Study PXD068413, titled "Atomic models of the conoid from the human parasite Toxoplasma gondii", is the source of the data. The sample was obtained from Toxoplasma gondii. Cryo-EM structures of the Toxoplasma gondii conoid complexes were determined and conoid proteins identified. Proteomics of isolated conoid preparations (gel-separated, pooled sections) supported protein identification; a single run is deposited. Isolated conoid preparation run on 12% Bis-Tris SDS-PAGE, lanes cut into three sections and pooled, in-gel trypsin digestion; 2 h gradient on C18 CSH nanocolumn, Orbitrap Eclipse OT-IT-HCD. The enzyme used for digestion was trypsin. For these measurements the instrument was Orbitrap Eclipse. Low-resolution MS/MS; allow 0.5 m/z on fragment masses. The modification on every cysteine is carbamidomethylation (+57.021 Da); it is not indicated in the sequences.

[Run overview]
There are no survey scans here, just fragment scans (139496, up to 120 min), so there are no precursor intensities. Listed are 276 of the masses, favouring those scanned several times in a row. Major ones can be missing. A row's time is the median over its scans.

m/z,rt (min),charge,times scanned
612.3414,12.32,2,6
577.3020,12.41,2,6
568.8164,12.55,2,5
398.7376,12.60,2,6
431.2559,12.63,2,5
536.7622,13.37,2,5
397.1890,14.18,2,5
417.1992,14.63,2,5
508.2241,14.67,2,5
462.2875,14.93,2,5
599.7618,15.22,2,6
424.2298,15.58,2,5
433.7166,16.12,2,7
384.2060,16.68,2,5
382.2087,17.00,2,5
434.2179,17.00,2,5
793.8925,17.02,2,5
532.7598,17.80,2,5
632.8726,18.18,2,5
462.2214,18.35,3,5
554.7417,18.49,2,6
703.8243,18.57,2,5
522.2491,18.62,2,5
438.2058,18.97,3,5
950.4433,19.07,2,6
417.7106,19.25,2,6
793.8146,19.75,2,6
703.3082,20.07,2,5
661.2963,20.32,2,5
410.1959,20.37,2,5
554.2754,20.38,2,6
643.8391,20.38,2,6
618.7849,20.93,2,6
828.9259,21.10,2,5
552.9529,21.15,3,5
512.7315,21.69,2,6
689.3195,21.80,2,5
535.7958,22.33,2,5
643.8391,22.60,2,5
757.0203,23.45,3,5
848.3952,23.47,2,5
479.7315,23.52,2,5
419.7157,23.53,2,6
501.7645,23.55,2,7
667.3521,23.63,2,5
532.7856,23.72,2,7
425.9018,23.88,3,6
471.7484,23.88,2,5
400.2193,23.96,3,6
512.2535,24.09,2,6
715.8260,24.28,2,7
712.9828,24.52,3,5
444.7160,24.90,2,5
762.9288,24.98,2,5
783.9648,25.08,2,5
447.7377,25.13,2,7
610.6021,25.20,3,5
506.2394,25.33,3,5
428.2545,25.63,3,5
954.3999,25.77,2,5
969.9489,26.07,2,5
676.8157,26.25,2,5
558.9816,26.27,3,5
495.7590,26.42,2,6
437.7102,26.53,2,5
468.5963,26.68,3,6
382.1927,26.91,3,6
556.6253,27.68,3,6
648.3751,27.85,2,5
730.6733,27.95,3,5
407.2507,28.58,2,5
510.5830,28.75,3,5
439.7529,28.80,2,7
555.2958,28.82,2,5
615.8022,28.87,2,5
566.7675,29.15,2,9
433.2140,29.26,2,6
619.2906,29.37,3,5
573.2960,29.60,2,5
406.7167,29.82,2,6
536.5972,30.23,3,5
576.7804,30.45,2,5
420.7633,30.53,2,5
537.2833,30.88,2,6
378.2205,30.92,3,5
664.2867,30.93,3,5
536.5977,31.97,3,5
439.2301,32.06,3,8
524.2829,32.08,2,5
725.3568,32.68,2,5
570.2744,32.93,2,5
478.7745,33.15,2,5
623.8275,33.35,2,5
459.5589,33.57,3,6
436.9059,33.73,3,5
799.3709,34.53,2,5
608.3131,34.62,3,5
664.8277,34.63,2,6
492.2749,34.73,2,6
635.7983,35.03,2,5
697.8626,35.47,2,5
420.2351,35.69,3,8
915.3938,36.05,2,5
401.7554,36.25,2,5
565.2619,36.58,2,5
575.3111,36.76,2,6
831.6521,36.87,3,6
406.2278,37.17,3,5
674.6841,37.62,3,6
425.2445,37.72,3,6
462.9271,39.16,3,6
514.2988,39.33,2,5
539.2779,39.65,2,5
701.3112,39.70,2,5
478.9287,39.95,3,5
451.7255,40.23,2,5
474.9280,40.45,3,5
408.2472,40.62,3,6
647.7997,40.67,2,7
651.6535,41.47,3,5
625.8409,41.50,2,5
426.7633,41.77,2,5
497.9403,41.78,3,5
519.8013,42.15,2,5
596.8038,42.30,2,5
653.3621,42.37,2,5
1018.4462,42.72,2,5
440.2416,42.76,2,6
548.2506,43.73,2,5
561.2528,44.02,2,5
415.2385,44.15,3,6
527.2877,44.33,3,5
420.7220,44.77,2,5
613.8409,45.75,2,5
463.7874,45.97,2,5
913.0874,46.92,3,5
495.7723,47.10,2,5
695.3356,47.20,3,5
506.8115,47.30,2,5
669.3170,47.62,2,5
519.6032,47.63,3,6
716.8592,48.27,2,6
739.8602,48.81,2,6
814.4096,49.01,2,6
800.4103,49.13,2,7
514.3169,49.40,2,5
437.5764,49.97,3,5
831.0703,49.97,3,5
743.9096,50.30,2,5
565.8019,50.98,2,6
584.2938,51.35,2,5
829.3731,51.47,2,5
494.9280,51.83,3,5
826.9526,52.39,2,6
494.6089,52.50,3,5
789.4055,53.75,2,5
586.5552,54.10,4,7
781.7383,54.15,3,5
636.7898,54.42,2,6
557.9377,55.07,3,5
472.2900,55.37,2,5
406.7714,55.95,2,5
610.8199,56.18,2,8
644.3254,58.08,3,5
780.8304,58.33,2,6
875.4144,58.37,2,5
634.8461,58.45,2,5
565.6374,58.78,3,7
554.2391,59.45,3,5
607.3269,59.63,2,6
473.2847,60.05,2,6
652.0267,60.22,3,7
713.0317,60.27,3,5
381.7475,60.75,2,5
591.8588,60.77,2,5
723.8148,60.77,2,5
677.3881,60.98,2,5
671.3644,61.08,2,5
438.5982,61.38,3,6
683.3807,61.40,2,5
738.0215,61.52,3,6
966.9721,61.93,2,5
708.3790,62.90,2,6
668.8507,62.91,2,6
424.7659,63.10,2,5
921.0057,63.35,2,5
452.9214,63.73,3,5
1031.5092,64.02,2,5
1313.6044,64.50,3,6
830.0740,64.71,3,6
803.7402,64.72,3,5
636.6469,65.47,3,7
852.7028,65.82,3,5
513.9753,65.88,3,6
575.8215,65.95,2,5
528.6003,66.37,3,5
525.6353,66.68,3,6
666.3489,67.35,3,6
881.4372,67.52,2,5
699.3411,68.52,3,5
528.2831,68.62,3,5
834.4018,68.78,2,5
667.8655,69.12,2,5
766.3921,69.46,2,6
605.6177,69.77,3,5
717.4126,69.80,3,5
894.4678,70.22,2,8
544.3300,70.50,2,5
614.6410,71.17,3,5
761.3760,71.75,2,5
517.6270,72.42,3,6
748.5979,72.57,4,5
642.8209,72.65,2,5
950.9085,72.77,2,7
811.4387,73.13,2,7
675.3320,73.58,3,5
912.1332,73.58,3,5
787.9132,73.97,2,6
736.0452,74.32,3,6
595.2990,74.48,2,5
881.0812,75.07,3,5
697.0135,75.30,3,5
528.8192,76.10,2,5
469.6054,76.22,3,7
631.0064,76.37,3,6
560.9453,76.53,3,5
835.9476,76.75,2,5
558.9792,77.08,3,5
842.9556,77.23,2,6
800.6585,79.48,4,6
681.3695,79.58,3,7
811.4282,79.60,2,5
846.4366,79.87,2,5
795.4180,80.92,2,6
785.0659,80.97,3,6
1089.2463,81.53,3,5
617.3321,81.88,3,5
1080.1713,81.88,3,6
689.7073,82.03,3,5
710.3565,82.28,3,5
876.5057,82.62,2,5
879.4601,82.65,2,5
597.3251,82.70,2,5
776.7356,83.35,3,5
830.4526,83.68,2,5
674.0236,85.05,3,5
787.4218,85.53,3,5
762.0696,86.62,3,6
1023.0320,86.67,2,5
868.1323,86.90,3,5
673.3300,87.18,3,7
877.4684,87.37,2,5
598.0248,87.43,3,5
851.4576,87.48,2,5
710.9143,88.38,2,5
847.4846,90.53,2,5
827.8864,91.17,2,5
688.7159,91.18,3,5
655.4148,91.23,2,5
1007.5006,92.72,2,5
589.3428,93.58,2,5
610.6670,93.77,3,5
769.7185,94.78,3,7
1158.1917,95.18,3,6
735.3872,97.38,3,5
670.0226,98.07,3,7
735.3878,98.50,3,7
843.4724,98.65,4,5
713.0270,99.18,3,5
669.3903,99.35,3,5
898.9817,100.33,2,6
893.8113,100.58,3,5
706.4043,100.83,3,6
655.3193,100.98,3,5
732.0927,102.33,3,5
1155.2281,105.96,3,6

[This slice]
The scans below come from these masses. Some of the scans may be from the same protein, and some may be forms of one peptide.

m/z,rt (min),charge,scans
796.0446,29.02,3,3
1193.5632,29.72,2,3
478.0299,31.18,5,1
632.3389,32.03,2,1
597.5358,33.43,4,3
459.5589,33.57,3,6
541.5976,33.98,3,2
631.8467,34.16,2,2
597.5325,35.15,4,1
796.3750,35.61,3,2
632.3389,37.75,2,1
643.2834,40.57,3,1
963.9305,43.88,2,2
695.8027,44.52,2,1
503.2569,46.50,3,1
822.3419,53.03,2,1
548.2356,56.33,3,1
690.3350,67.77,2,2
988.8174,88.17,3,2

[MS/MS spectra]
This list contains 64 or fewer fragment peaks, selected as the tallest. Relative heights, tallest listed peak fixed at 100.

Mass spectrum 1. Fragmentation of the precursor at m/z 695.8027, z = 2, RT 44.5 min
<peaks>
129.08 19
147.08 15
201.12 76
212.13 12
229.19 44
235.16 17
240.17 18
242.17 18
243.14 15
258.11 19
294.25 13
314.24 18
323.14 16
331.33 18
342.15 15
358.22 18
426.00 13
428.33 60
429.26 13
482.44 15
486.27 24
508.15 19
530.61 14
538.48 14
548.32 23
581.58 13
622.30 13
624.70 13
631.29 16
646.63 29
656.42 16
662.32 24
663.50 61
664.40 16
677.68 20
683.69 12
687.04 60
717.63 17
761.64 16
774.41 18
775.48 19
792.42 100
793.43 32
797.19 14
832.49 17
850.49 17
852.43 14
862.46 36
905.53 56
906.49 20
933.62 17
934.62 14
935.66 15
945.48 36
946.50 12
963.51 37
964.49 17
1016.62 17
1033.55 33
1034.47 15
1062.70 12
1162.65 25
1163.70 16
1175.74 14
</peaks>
Annotated peaks:
* 548.32 = y4
* 663.50 = y5
* 792.42 = y6
* 905.53 = y7
* 1033.55 = y8
* 1162.65 = y9
* 229.19 = b2
* 358.22 = b3
* 486.27 = b4
* 774.41 = y6-H2O
* 201.12 = a2
* 687.04 = precursor-H2O²⁺
* 664.40 = y5 M+1
* 793.43 = y6 M+1
* 906.49 = y7 M+1
* 1034.47 = y8 M+1
* 1163.70 = y9 M+1
Assignment: DLEQIEDEERD (99%)

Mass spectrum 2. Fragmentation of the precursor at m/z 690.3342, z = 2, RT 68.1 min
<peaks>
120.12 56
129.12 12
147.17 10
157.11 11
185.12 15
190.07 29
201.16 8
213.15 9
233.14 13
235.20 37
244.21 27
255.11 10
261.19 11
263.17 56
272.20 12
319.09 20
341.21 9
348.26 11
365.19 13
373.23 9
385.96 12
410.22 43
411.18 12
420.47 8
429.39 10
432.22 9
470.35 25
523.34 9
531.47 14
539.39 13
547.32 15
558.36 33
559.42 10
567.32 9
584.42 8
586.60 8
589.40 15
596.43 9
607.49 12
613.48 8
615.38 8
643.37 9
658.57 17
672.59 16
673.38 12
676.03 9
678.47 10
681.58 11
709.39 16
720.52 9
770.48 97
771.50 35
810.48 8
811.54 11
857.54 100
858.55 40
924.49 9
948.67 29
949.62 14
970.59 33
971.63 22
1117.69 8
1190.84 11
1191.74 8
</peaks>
Annotated peaks:
* 272.20 = y2
* 558.36 = y5
* 673.38 = y6
* 770.48 = y7
* 385.96 = y7²⁺
* 857.54 = y8
* 429.39 = y8²⁺
* 970.59 = y9
* 1117.69 = y10
* 263.17 = b2
* 410.22 = b3
* 523.34 = b4
* 157.11 = y1-H2O
* 235.20 = a2
* 681.58 = precursor-H2O²⁺
* 120.12 = immonium F
* 411.18 = b3 M+1
* 559.42 = y5 M+1
* 771.50 = y7 M+1
* 858.55 = y8 M+1
* 971.63 = y9 M+1
Assignment: DFFLSPDSQAPR (99%)

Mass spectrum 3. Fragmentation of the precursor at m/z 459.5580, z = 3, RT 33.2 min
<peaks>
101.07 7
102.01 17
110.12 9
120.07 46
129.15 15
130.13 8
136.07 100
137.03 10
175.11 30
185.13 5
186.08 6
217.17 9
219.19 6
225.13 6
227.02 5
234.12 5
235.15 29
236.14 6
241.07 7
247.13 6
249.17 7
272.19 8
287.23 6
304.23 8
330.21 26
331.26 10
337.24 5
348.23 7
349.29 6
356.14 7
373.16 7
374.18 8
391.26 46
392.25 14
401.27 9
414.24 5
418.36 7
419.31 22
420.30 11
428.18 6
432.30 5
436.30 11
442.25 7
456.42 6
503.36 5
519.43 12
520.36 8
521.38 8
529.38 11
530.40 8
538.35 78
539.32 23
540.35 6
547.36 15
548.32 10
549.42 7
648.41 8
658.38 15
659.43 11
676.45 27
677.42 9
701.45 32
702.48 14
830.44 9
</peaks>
Annotated peaks:
* 175.11 = y1
* 304.23 = y2
* 391.26 = y3
* 538.35 = y4
* 701.45 = y5
* 830.44 = y6
* 235.15 = b2
* 348.23 = b3
* 419.31 = b4
* 547.36 = b5
* 676.45 = b6
* 287.23 = y2-NH3
* 373.16 = y3-H2O
* 374.18 = y3-NH3
* 217.17 = b2-H2O
* 401.27 = b4-H2O
* 529.38 = b5-H2O
* 658.38 = b6-H2O
* 110.12 = immonium H
* 120.07 = immonium F
* 136.07 = immonium Y
* 392.25 = y3 M+1
* 539.32 = y4 M+1
* 677.42 = b6 M+1
* 702.48 = y5 M+1
Assignment: HPLAQEYFSER (99%)

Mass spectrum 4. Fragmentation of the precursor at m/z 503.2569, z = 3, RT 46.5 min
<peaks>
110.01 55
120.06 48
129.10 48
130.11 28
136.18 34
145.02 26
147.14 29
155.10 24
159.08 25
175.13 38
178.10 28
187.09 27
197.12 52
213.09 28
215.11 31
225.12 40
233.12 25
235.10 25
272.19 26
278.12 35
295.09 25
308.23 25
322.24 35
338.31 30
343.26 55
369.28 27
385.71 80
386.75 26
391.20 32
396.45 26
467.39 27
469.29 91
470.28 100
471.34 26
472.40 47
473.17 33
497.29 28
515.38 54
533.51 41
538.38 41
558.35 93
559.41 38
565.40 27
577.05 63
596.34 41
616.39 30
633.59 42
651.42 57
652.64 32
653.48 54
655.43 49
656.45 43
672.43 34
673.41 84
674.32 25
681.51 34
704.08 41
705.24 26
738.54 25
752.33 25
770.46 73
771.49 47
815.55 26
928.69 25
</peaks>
Compared with scan 2, the neutral mass is about 128.10 Da heavier. Recurring here: scan 2's y2, y5, y6, y7 and y7²⁺. Shifted by that mass: that scan's b2 to 391.20 (b3 here), b3 to 538.38 (b4 here), b4 to 651.42 (b5 here).
Annotated peaks:
* 175.13 = y1
* 272.19 = y2
* 343.26 = y3
* 471.34 = y4
* 558.35 = y5
* 673.41 = y6
* 770.46 = y7
* 385.71 = y7²⁺
* 391.20 = b3
* 538.38 = b4
* 651.42 = b5
* 738.54 = b6
* 497.29 = precursor-H2O³⁺
* 120.06 = immonium F
* 674.32 = y6 M+1
* 771.49 = y7 M+1
Assignment: KDFFLSPDSQAPR (99%)

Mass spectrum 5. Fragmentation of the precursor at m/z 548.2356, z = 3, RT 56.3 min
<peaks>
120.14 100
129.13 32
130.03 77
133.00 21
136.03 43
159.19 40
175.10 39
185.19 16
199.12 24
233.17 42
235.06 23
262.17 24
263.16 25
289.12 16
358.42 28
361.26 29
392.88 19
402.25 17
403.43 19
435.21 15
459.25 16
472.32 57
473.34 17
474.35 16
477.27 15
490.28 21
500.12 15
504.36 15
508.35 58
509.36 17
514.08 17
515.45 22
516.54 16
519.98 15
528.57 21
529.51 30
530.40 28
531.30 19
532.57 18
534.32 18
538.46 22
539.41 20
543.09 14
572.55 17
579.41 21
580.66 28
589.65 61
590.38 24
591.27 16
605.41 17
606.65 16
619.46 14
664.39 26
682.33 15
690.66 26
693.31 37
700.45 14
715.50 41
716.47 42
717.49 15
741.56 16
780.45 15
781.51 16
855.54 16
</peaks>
Annotated peaks:
* 175.10 = y1
* 262.17 = y2
* 361.26 = y3
* 508.35 = y4
* 579.41 = y5
* 693.31 = y6
* 780.45 = y7
* 490.28 = y4-H2O
* 120.14 = immonium F
* 159.19 = immonium W
* 509.36 = y4 M+1
Assignment: GDCQSEWSNAFVSR (99%)

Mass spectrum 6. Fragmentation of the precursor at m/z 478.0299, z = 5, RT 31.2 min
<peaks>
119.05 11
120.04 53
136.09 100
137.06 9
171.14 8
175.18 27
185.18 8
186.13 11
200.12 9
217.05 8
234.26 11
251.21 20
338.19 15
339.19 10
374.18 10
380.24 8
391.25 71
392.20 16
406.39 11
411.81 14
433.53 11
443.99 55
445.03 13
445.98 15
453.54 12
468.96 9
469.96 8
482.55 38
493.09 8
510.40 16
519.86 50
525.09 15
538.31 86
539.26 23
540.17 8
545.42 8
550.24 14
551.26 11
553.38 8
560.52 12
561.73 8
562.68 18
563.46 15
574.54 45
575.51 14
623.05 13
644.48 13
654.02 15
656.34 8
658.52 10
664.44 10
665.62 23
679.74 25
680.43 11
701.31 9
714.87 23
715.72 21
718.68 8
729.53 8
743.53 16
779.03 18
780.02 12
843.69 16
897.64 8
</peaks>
Relative to scan 3, this peptide measures about 1009.46 Da heavier. Recurring here: scan 3's y1, y3, y4 and y5.
Annotated peaks:
* 175.18 = y1
* 391.25 = y3
* 538.31 = y4
* 701.31 = y5
* 550.24 = y13³⁺
* 251.21 = b2
* 380.24 = b3
* 574.54 = b10²⁺
* 623.05 = b11²⁺
* 714.87 = b13²⁺
* 779.03 = b14²⁺
* 519.86 = b14³⁺
* 843.69 = b15²⁺
* 374.18 = y3-NH3
* 553.38 = a5
* 120.04 = immonium F
* 136.09 = immonium Y
* 392.20 = y3 M+1
* 539.26 = y4 M+1
Assignment: LHENSASDRHPLAQEYFSER (99%)

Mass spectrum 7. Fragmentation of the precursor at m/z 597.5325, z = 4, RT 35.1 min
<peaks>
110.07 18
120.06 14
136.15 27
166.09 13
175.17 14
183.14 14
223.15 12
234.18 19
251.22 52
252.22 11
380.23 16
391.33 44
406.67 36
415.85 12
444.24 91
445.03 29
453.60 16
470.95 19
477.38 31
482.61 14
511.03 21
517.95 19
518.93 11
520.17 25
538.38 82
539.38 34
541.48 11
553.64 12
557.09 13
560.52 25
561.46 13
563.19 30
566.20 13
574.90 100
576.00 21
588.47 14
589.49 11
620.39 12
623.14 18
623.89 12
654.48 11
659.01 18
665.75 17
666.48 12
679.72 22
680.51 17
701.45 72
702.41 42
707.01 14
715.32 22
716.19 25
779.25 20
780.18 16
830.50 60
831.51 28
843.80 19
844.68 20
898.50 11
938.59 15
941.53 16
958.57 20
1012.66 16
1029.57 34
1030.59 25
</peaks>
Compared with scan 6, the neutral mass is about 0.99 Da heavier. Shared peaks include scan 6's b2, b3, b10²⁺, y1, y3, y4 and y5.
Annotated peaks:
* 175.17 = y1
* 391.33 = y3
* 538.38 = y4
* 701.45 = y5
* 830.50 = y6
* 958.57 = y7
* 1029.57 = y8
* 620.39 = y10²⁺
* 251.22 = b2
* 380.23 = b3
* 574.90 = b10²⁺
* 563.19 = b15³⁺
* 941.53 = y7-NH3
* 477.38 = b13³⁺ or b4-H2O
* 110.07 = immonium H
* 120.06 = immonium F
* 136.15 = immonium Y
* 539.38 = y4 M+1
* 702.41 = y5 M+1
* 831.51 = y6 M+1
* 1030.59 = y8 M+1
Assignment: LHEN(deam)SASDRHPLAQEYFSER (70%); or LHENSASDR(cit)HPLAQEYFSER (20%)

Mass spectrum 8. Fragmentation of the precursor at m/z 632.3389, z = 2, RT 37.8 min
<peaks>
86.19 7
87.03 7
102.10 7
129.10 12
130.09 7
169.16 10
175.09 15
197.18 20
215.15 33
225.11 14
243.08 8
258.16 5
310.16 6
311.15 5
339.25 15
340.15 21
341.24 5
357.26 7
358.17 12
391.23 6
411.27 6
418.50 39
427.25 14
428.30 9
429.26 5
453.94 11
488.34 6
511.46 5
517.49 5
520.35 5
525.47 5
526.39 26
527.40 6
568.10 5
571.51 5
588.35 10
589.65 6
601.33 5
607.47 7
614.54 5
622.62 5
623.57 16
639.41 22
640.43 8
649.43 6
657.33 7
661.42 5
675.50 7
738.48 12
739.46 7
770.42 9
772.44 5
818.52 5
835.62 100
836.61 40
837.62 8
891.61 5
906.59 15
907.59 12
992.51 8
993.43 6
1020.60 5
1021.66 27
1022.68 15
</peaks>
Annotated peaks:
* 175.09 = y1
* 427.25 = y3
* 526.39 = y4
* 639.41 = y5
* 835.62 = y7
* 418.50 = y7²⁺
* 906.59 = y8
* 453.94 = y8²⁺
* 1021.66 = y9
* 511.46 = y9²⁺
* 243.08 = b2
* 358.17 = b3
* 429.26 = b4
* 818.52 = y7-NH3
* 225.11 = b2-H2O
* 340.15 = b3-H2O
* 411.27 = b4-H2O
* 607.47 = b6-H2O
* 102.10 = a1
* 215.15 = a2
* 738.48 = y6 or b7
* 623.57 = precursor-H2O²⁺
* 86.19 = immonium L/I
* 527.40 = y4 M+1
* 640.43 = y5 M+1
* 836.61 = y7 M+1
* 1022.68 = y9 M+1
Assignment: ELN(deam)APVIVHDR (98%)

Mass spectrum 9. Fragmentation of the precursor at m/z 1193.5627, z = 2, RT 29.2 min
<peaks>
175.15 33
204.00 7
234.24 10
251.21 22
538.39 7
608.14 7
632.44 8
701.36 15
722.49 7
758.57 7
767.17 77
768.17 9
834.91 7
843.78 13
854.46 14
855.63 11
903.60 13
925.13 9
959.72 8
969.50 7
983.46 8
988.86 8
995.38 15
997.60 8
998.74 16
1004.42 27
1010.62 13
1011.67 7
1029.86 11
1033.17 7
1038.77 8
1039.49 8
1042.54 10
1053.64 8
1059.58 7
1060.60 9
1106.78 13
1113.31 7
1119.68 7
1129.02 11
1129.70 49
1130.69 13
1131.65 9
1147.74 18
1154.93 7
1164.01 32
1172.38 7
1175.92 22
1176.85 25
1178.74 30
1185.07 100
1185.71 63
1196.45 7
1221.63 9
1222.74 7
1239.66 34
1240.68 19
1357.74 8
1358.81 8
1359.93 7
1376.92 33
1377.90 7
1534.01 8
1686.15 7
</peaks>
The same neutral mass as scan 6, at another charge, but 2 min earlier. Shared peaks include scan 6's b2, y1, y4 and y5.
Annotated peaks:
* 175.15 = y1
* 538.39 = y4
* 701.36 = y5
* 1239.66 = y10
* 1376.92 = y11
* 767.17 = y12²⁺
* 903.60 = y15²⁺
* 251.21 = b2
* 854.46 = b8
* 1010.62 = b9
* 1147.74 = b10
* 1357.74 = b12
* 925.13 = b16²⁺
* 998.74 = b17²⁺
* 1106.78 = b19²⁺
* 1221.63 = y10-H2O
* 1059.58 = y18-H2O²⁺
* 234.24 = b2-NH3
* 722.49 = b7-NH3
* 1119.68 = a10
* 1011.67 = b9 M+1
* 1240.68 = y10 M+1
* 1358.81 = b12 M+1
* 1377.90 = y11 M+1
Assignment: LHENSASDRHPLAQEYFSER (99%)

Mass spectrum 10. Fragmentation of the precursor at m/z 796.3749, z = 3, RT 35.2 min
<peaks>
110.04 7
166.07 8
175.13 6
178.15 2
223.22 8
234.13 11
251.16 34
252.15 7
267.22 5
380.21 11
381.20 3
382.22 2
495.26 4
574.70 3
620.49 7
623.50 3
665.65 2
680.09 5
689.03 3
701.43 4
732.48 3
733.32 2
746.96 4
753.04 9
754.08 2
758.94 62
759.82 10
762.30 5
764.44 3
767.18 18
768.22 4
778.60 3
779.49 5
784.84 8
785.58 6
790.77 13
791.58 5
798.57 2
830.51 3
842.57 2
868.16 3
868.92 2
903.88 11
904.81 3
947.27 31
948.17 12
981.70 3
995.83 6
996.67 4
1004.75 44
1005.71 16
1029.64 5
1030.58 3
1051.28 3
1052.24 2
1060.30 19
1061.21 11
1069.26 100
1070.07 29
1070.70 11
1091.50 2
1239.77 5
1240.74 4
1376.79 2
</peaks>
Against scan 6, the neutral mass is about 0.99 Da heavier. Recurring here: that scan's b2, b3, b10²⁺, b11²⁺, b14²⁺, y1 and y5.
Annotated peaks:
* 175.13 = y1
* 701.43 = y5
* 830.51 = y6
* 1029.64 = y8
* 1239.77 = y10
* 620.49 = y10²⁺
* 1376.79 = y11
* 689.03 = y11²⁺
* 767.18 = y12²⁺
* 868.16 = y14²⁺
* 903.88 = y15²⁺
* 947.27 = y16²⁺
* 1004.75 = y17²⁺
* 1069.26 = y18²⁺
* 758.94 = y19³⁺
* 251.16 = b2
* 380.21 = b3
* 495.26 = b4
* 574.70 = b10²⁺
* 623.50 = b11²⁺
* 779.49 = b14²⁺
* 234.13 = b2-NH3
* 223.22 = a2
* 753.04 = y19-H2O³⁺ or y19-NH3³⁺
* 1060.30 = y18-H2O²⁺ or y18-NH3²⁺
* 790.77 = precursor-H2O³⁺
* 110.04 = immonium H
* 381.20 = b3 M+1
* 1030.58 = y8 M+1
* 1240.74 = y10 M+1
Assignment: LHEN(deam)SASDRHPLAQEYFSER (95%)

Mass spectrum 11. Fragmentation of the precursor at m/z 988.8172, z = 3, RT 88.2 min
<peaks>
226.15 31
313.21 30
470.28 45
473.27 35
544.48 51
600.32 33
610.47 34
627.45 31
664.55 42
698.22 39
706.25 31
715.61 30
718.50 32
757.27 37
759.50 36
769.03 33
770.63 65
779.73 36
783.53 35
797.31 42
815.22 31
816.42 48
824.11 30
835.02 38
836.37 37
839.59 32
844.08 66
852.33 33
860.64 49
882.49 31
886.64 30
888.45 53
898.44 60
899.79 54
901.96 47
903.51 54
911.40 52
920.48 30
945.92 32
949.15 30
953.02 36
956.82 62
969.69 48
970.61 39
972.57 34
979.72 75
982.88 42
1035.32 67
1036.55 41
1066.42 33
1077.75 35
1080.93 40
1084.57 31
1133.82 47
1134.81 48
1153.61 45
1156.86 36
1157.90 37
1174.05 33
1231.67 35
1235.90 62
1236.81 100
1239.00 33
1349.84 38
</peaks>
Annotated peaks: no assignments
Assignment: no reliable match

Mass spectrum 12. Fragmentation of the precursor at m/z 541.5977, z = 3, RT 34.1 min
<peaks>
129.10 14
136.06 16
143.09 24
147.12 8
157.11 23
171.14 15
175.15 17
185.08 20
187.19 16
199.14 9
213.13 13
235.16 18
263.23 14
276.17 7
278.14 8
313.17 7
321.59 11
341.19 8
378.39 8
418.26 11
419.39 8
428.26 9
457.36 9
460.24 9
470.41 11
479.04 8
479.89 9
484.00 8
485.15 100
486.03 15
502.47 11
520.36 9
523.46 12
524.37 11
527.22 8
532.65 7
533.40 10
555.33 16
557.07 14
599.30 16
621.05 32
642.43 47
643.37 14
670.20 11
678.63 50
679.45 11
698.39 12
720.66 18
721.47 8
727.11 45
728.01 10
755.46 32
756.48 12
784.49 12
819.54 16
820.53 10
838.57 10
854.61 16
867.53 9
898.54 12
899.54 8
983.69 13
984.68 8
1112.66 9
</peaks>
Annotated peaks:
* 175.15 = y1
* 418.26 = y3
* 555.33 = y4
* 278.14 = y4²⁺
* 642.43 = y5
* 755.46 = y6
* 378.39 = y6²⁺
* 854.61 = y7
* 983.69 = y8
* 1112.66 = y9
* 557.07 = y9²⁺
* 621.05 = y11²⁺
* 678.63 = y12²⁺
* 727.11 = y13²⁺
* 485.15 = y13³⁺
* 171.14 = b2
* 479.04 = y13-H2O³⁺
* 143.09 = a2
* 643.37 = y5 M+1
* 756.48 = y6 M+1
* 984.68 = y8 M+1
Assignment: VAPDGAEEVLSHQDR (99%)

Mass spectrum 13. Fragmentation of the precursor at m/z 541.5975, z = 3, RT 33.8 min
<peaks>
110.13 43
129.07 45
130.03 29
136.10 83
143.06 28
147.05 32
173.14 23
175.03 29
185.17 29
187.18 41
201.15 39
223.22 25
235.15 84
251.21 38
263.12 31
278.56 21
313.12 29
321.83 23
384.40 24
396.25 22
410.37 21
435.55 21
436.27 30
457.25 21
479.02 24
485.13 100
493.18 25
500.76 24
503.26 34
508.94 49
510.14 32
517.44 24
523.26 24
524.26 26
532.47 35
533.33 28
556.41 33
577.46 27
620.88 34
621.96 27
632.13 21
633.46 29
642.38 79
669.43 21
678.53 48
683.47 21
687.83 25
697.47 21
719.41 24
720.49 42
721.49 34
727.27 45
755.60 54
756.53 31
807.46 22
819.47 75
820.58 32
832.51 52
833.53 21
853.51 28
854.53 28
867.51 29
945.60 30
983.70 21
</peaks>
The same precursor as scan 12 and at about the same time. Recurring here: scan 12's y1, y5, y6, y11²⁺, y12²⁺, y13²⁺ and y13³⁺.
Annotated peaks:
* 175.03 = y1
* 642.38 = y5
* 321.83 = y5²⁺
* 755.60 = y6
* 620.88 = y11²⁺
* 678.53 = y12²⁺
* 727.27 = y13²⁺
* 485.13 = y13³⁺
* 508.94 = y14³⁺
* 669.43 = y12-H2O²⁺
* 493.18 = b6-H2O
* 143.06 = a2
* 110.13 = immonium H
* 756.53 = y6 M+1
Assignment: VAPDGAEEVLSHQDR (99%)

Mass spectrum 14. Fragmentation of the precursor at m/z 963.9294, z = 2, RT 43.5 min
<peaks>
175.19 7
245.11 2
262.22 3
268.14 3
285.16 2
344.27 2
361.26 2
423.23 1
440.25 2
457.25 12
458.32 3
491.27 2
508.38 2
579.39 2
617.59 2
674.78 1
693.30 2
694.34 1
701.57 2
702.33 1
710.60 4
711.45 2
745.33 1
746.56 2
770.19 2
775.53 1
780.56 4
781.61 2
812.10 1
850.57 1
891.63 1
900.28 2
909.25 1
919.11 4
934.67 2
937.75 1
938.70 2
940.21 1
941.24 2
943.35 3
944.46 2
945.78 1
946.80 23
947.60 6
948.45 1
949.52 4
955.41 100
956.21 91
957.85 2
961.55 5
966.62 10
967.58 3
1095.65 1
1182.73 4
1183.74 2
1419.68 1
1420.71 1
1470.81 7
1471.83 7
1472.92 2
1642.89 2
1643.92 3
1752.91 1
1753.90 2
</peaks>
Relative to scan 5, the neutral mass is about 284.16 Da heavier. The peaks in common include that scan's y1, y2, y4, y5 and y7.
Annotated peaks:
* 175.19 = y1
* 262.22 = y2
* 508.38 = y4
* 579.39 = y5
* 780.56 = y7
* 966.62 = y8
* 1182.73 = y10
* 1470.81 = y12
* 1642.89 = y14
* 457.25 = b4
* 961.55 = b8
* 1419.68 = b12
* 710.60 = b12²⁺
* 1752.91 = b15
* 949.52 = y8-NH3
* 268.14 = b2-NH3
* 955.41 = precursor-H2O²⁺
* 458.32 = b4 M+1
* 781.61 = y7 M+1
* 967.58 = y8 M+1
* 1183.74 = y10 M+1
* 1471.83 = y12 M+1
* 1643.92 = y14 M+1
* 1753.90 = b15 M+1
Assignment: QRGDCQSEWSNAFVSR (99%)

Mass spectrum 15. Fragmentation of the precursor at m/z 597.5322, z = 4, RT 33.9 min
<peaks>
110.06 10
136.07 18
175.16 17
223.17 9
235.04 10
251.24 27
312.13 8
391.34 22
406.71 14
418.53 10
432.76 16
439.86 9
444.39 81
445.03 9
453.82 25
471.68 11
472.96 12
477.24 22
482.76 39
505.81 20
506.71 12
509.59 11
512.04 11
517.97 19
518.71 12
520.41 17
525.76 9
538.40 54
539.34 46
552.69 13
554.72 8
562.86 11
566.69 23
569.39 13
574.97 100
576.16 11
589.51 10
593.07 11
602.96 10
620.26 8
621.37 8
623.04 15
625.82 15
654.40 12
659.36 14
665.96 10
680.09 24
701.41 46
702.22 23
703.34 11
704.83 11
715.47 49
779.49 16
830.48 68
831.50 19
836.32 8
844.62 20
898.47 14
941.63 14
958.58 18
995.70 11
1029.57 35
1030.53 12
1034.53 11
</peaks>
Same neutral mass as scan 10, at another charge. Recurring here: that scan's b2, b10²⁺, b14²⁺, y1, y5, y6 and y8.
Annotated peaks:
* 175.16 = y1
* 391.34 = y3
* 538.40 = y4
* 701.41 = y5
* 830.48 = y6
* 958.58 = y7
* 1029.57 = y8
* 251.24 = b2
* 574.97 = b10²⁺
* 715.47 = b13²⁺
* 779.49 = b14²⁺
* 223.17 = a2
* 680.09 = b12²⁺ or y11-H2O²⁺
* 110.06 = immonium H
* 136.07 = immonium Y
* 702.22 = y5 M+1
* 831.50 = y6 M+1
* 1030.53 = y8 M+1
Assignment: LHEN(deam)SASDRHPLAQEYFSER (65%); or LHENSASDR(cit)HPLAQEYFSER (20%); or something unlisted (15%)

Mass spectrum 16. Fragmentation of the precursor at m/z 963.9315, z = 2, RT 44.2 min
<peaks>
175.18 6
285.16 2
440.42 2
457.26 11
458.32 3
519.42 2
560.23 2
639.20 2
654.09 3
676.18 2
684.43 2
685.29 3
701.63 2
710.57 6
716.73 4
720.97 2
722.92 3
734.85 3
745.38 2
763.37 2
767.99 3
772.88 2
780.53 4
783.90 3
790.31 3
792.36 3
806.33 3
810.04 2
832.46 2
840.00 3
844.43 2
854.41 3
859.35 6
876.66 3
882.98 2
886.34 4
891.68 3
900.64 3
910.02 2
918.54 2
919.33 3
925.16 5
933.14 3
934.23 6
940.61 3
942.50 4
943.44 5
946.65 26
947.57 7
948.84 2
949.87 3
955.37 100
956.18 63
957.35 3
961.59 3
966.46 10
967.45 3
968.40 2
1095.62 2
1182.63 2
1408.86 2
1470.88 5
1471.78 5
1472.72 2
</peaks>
The same precursor as scan 14. The peaks in common include that scan's b4, b8, y1, y7, y8 and y10.
Annotated peaks:
* 175.18 = y1
* 780.53 = y7
* 966.46 = y8
* 1095.62 = y9
* 1182.63 = y10
* 285.16 = b2
* 457.26 = b4
* 745.38 = b6
* 832.46 = b7
* 961.59 = b8
* 763.37 = y7-NH3
* 440.42 = b4-NH3
* 943.44 = b8-H2O
* 955.37 = precursor-H2O²⁺
* 458.32 = b4 M+1
* 967.45 = y8 M+1
Assignment: QRGDCQSEWSNAFVSR (99%)

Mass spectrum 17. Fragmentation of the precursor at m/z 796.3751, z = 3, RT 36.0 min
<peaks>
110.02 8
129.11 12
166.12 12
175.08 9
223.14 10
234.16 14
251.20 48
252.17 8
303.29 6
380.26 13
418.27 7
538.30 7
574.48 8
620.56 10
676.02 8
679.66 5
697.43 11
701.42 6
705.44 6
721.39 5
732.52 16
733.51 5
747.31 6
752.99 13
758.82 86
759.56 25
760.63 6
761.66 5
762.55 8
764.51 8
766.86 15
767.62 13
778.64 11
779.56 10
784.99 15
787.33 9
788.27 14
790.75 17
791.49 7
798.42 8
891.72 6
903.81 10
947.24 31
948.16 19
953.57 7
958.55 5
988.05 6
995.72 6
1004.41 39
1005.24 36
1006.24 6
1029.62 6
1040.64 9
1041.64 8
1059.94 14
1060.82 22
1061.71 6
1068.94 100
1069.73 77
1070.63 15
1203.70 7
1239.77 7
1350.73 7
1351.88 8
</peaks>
The same precursor as scan 10. Recurring here: scan 10's y10, y10²⁺, y12²⁺, y15²⁺, y16²⁺, y17²⁺, y18²⁺ and y19³⁺.
Annotated peaks:
* 175.08 = y1
* 538.30 = y4
* 701.42 = y5
* 958.55 = y7
* 1029.62 = y8
* 1239.77 = y10
* 620.56 = y10²⁺
* 766.86 = y12²⁺
* 903.81 = y15²⁺
* 947.24 = y16²⁺
* 1004.41 = y17²⁺
* 1068.94 = y18²⁺
* 758.82 = y19³⁺
* 251.20 = b2
* 380.26 = b3
* 1059.94 = y18-H2O²⁺
* 223.14 = a2
* 790.75 = precursor-H2O³⁺
* 110.02 = immonium H
Assignment: LHEN(deam)SASDRHPLAQEYFSER (70%); or LHENSASDRHPLAQEYFSER with an M+1 precursor (5%); or something unlisted (25%)

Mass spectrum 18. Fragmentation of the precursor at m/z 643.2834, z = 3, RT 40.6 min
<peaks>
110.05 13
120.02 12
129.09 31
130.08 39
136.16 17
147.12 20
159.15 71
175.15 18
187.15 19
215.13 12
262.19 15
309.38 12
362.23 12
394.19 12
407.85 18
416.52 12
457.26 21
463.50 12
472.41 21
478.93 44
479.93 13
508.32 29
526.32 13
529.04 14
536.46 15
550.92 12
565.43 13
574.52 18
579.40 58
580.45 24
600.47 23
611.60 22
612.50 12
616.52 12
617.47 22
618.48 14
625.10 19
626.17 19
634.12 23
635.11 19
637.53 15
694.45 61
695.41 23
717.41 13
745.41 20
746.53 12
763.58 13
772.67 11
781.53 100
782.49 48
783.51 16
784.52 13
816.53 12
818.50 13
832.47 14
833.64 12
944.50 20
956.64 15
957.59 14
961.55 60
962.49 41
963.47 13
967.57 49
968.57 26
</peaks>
Against scan 16, this peptide measures about 0.98 Da heavier. Shared peaks include that scan's b4, b6, b7, b8 and y1.
Annotated peaks:
* 175.15 = y1
* 262.19 = y2
* 508.32 = y4
* 579.40 = y5
* 694.45 = y6
* 781.53 = y7
* 967.57 = y8
* 457.26 = b4
* 617.47 = b5
* 309.38 = b5²⁺
* 745.41 = b6
* 832.47 = b7
* 961.55 = b8
* 574.52 = b9²⁺
* 637.53 = precursor-H2O³⁺
* 120.02 = immonium F
* 159.15 = immonium W
* 580.45 = y5 M+1
* 695.41 = y6 M+1
* 746.53 = b6 M+1
* 782.49 = y7 M+1
* 962.49 = b8 M+1
* 968.57 = y8 M+1
Assignment: QRGDCQSEWSN(deam)AFVSR (98%)

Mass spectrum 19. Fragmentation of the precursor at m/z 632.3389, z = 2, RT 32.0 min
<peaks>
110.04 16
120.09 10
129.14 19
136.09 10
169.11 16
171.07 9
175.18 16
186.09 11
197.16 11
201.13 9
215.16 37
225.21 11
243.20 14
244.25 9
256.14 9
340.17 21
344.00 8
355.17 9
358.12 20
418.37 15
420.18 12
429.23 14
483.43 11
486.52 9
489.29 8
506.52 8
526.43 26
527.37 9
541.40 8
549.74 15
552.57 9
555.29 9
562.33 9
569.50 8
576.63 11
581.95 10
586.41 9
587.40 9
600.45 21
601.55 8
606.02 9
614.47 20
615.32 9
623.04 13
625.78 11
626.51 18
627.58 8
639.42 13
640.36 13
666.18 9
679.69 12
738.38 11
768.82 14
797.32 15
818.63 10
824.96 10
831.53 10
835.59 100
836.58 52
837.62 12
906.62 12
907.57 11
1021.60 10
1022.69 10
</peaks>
The same precursor as scan 8, but 6 min earlier. Recurring here: scan 8's b4, y1, y4, y5, y7, y7²⁺, y8 and y9.
Annotated peaks:
* 175.18 = y1
* 526.43 = y4
* 639.42 = y5
* 835.59 = y7
* 418.37 = y7²⁺
* 906.62 = y8
* 1021.60 = y9
* 243.20 = b2
* 358.12 = b3
* 429.23 = b4
* 225.21 = b2-H2O
* 340.17 = b3-H2O
* 215.16 = a2
* 738.38 = b7 or y6
* 110.04 = immonium H
* 527.37 = y4 M+1
* 836.58 = y7 M+1
Assignment: ELN(deam)APVIVHDR (99%)

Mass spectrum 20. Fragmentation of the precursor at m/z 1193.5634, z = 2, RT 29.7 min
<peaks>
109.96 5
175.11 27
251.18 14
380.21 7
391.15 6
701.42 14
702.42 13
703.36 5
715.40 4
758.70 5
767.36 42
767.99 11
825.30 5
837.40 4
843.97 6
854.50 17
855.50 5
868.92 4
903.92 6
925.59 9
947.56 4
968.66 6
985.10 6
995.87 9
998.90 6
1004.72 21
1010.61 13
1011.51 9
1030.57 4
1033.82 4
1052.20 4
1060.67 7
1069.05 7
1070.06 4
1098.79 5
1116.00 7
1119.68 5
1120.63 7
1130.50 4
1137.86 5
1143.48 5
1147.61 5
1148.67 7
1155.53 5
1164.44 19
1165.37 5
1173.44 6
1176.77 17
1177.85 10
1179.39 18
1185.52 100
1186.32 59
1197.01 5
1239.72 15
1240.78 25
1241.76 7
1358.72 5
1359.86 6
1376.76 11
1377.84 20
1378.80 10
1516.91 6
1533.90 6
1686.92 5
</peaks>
Same neutral mass as scan 6, at another charge. Recurring here: scan 6's b2, b3, y1, y3 and y5.
Annotated peaks:
* 175.11 = y1
* 391.15 = y3
* 701.42 = y5
* 1239.72 = y10
* 1376.76 = y11
* 767.36 = y12²⁺
* 251.18 = b2
* 380.21 = b3
* 854.50 = b8
* 1010.61 = b9
* 1147.61 = b10
* 1358.72 = y11-H2O
* 1359.86 = y11-NH3
* 837.40 = b8-NH3
* 1130.50 = b10-NH3
* 1119.68 = a10
* 1185.52 = precursor-NH3²⁺
* 855.50 = b8 M+1
Assignment: LHENSASDRHPLAQEYFSER (90%)

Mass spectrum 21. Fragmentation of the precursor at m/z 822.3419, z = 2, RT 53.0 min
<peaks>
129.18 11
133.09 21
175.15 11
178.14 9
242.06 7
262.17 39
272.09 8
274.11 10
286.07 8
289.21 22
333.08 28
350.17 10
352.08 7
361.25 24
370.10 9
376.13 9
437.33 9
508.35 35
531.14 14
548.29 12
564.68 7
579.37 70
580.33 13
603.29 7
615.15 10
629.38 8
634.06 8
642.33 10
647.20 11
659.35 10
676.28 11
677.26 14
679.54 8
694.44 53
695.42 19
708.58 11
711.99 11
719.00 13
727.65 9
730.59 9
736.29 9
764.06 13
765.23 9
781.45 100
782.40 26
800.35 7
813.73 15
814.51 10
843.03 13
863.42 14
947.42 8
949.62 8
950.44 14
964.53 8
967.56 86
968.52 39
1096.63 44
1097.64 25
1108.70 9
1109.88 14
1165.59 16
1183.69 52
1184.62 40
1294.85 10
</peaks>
Relative to scan 5, this peptide measures about 0.98 Da heavier. The peaks in common include scan 5's y1, y2, y3, y4 and y5.
Annotated peaks:
* 175.15 = y1
* 262.17 = y2
* 361.25 = y3
* 508.35 = y4
* 579.37 = y5
* 694.44 = y6
* 781.45 = y7
* 967.56 = y8
* 1096.63 = y9
* 1183.69 = y10
* 736.29 = y12²⁺
* 333.08 = b3
* 548.29 = b5
* 677.26 = b6
* 863.42 = b7
* 950.44 = b8
* 949.62 = y8-H2O
* 1165.59 = y10-H2O
* 531.14 = b5-NH3
* 659.35 = b6-H2O
* 813.73 = precursor-H2O²⁺
* 580.33 = y5 M+1
* 695.42 = y6 M+1
* 782.40 = y7 M+1
* 968.52 = y8 M+1
* 1097.64 = y9 M+1
* 1184.62 = y10 M+1
Assignment: GDCQSEWSN(deam)AFVSR (95%)

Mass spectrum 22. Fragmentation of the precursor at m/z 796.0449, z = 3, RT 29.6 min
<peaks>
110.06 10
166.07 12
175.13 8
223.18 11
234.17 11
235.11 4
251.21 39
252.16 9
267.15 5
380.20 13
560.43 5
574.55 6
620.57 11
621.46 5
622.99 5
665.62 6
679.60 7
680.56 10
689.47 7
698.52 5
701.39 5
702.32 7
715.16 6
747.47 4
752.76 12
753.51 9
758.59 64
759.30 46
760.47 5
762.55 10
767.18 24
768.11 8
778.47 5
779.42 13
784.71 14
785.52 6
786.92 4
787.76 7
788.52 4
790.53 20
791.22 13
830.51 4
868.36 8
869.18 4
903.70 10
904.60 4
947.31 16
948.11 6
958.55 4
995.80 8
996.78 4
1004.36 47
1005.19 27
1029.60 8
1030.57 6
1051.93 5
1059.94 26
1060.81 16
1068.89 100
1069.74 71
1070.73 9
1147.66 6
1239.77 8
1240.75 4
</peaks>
The same neutral mass as scan 6, in a different charge state, but 2 min earlier. Recurring here: scan 6's b2, b3, b10²⁺, b11²⁺, b13²⁺, y1 and y5.
Annotated peaks:
* 175.13 = y1
* 701.39 = y5
* 830.51 = y6
* 958.55 = y7
* 1029.60 = y8
* 1239.77 = y10
* 620.57 = y10²⁺
* 767.18 = y12²⁺
* 868.36 = y14²⁺
* 903.70 = y15²⁺
* 947.31 = y16²⁺
* 1004.36 = y17²⁺
* 1068.89 = y18²⁺
* 758.59 = y19³⁺
* 251.21 = b2
* 380.20 = b3
* 1147.66 = b10
* 574.55 = b10²⁺
* 622.99 = b11²⁺
* 715.16 = b13²⁺
* 223.18 = a2
* 1059.94 = y18-NH3²⁺ or y18-H2O²⁺
* 110.06 = immonium H
* 1030.57 = y8 M+1
* 1240.75 = y10 M+1
Assignment: LHENSASDRHPLAQEYFSER (99%)

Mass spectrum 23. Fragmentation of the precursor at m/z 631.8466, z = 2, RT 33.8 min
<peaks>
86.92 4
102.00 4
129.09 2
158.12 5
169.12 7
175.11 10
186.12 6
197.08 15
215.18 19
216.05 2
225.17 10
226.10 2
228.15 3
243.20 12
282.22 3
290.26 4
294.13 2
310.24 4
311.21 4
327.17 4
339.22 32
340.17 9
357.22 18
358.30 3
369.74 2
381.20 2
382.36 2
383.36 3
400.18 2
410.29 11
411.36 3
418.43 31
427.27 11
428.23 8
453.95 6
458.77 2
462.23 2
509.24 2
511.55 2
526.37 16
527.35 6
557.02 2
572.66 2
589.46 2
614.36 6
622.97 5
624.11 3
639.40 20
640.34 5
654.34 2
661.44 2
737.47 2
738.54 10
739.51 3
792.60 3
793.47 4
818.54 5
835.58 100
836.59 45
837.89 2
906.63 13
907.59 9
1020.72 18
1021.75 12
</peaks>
Compared with scan 8, this peptide measures about 0.98 Da lighter. Shared peaks include that scan's y1, y3, y4, y5, y7, y7²⁺, y8 and y8²⁺.
Annotated peaks:
* 175.11 = y1
* 290.26 = y2
* 427.27 = y3
* 526.37 = y4
* 639.40 = y5
* 738.54 = y6
* 835.58 = y7
* 418.43 = y7²⁺
* 906.63 = y8
* 453.95 = y8²⁺
* 1020.72 = y9
* 243.20 = b2
* 357.22 = b3
* 737.47 = b7
* 158.12 = y1-NH3
* 225.17 = b2-H2O
* 339.22 = b3-H2O
* 215.18 = a2
* 410.29 = b4-H2O or y3-NH3
* 622.97 = precursor-H2O²⁺
* 358.30 = b3 M+1
* 527.35 = y4 M+1
* 640.34 = y5 M+1
* 739.51 = y6 M+1
* 907.59 = y8 M+1
* 1021.75 = y9 M+1
Assignment: ELNAPVIVHDR (99%)

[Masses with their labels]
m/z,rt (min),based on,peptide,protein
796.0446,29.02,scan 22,LHENSASDRHPLAQEYFSER,PHIL1
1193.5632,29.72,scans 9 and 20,LHENSASDRHPLAQEYFSER,PHIL1
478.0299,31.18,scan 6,LHENSASDRHPLAQEYFSER,PHIL1
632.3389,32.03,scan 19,ELN(deam)APVIVHDR,PHIL1
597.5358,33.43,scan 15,LHEN(deam)SASDRHPLAQEYFSER (site uncertain),PHIL1
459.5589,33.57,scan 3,HPLAQEYFSER,PHIL1
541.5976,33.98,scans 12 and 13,VAPDGAEEVLSHQDR,Cwf18 pre-mRNA splicing factor protein (A0A125YTW8)
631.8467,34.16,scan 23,ELNAPVIVHDR,PHIL1
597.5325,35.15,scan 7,LHEN(deam)SASDRHPLAQEYFSER (site uncertain),PHIL1
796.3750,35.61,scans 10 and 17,LHEN(deam)SASDRHPLAQEYFSER,PHIL1
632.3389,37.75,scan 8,ELN(deam)APVIVHDR,PHIL1
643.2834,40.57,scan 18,QRGDCQSEWSN(deam)AFVSR,PHIL1
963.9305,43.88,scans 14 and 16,QRGDCQSEWSNAFVSR,PHIL1
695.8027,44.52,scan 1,DLEQIEDEERD,Cwf18 pre-mRNA splicing factor protein (A0A125YTW8)
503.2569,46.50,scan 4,KDFFLSPDSQAPR,Transmembrane protein (A0A125YG03)
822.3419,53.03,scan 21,GDCQSEWSN(deam)AFVSR,PHIL1
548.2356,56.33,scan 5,GDCQSEWSNAFVSR,PHIL1
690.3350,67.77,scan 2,DFFLSPDSQAPR,Transmembrane protein (A0A125YG03)
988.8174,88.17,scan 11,unassigned,-

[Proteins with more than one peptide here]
- Scans 1, 12 and 13: 2 peptides of Cwf18 pre-mRNA splicing factor protein (TGME49_279430, A0A125YTW8). These scans cover residues 116-130 and 142-152 of its 152 residues.
- Scans 2 and 4: 2 peptides of Transmembrane protein (TGME49_295035, A0A125YG03). These scans cover residues 23-35 of its 172 residues.
- Scans 3, 5, 6, 7, 8, 9, 10, 14, 15, 16, 18, 19, 20, 21, 22 and 23: 5 peptides of Photosensitized INA-labeled protein PHIL1 (PHIL1, A0A125YLV0). These scans cover residues 20-39, 43-53 and 114-129 of its 165 residues. Scan 17 may belong here too.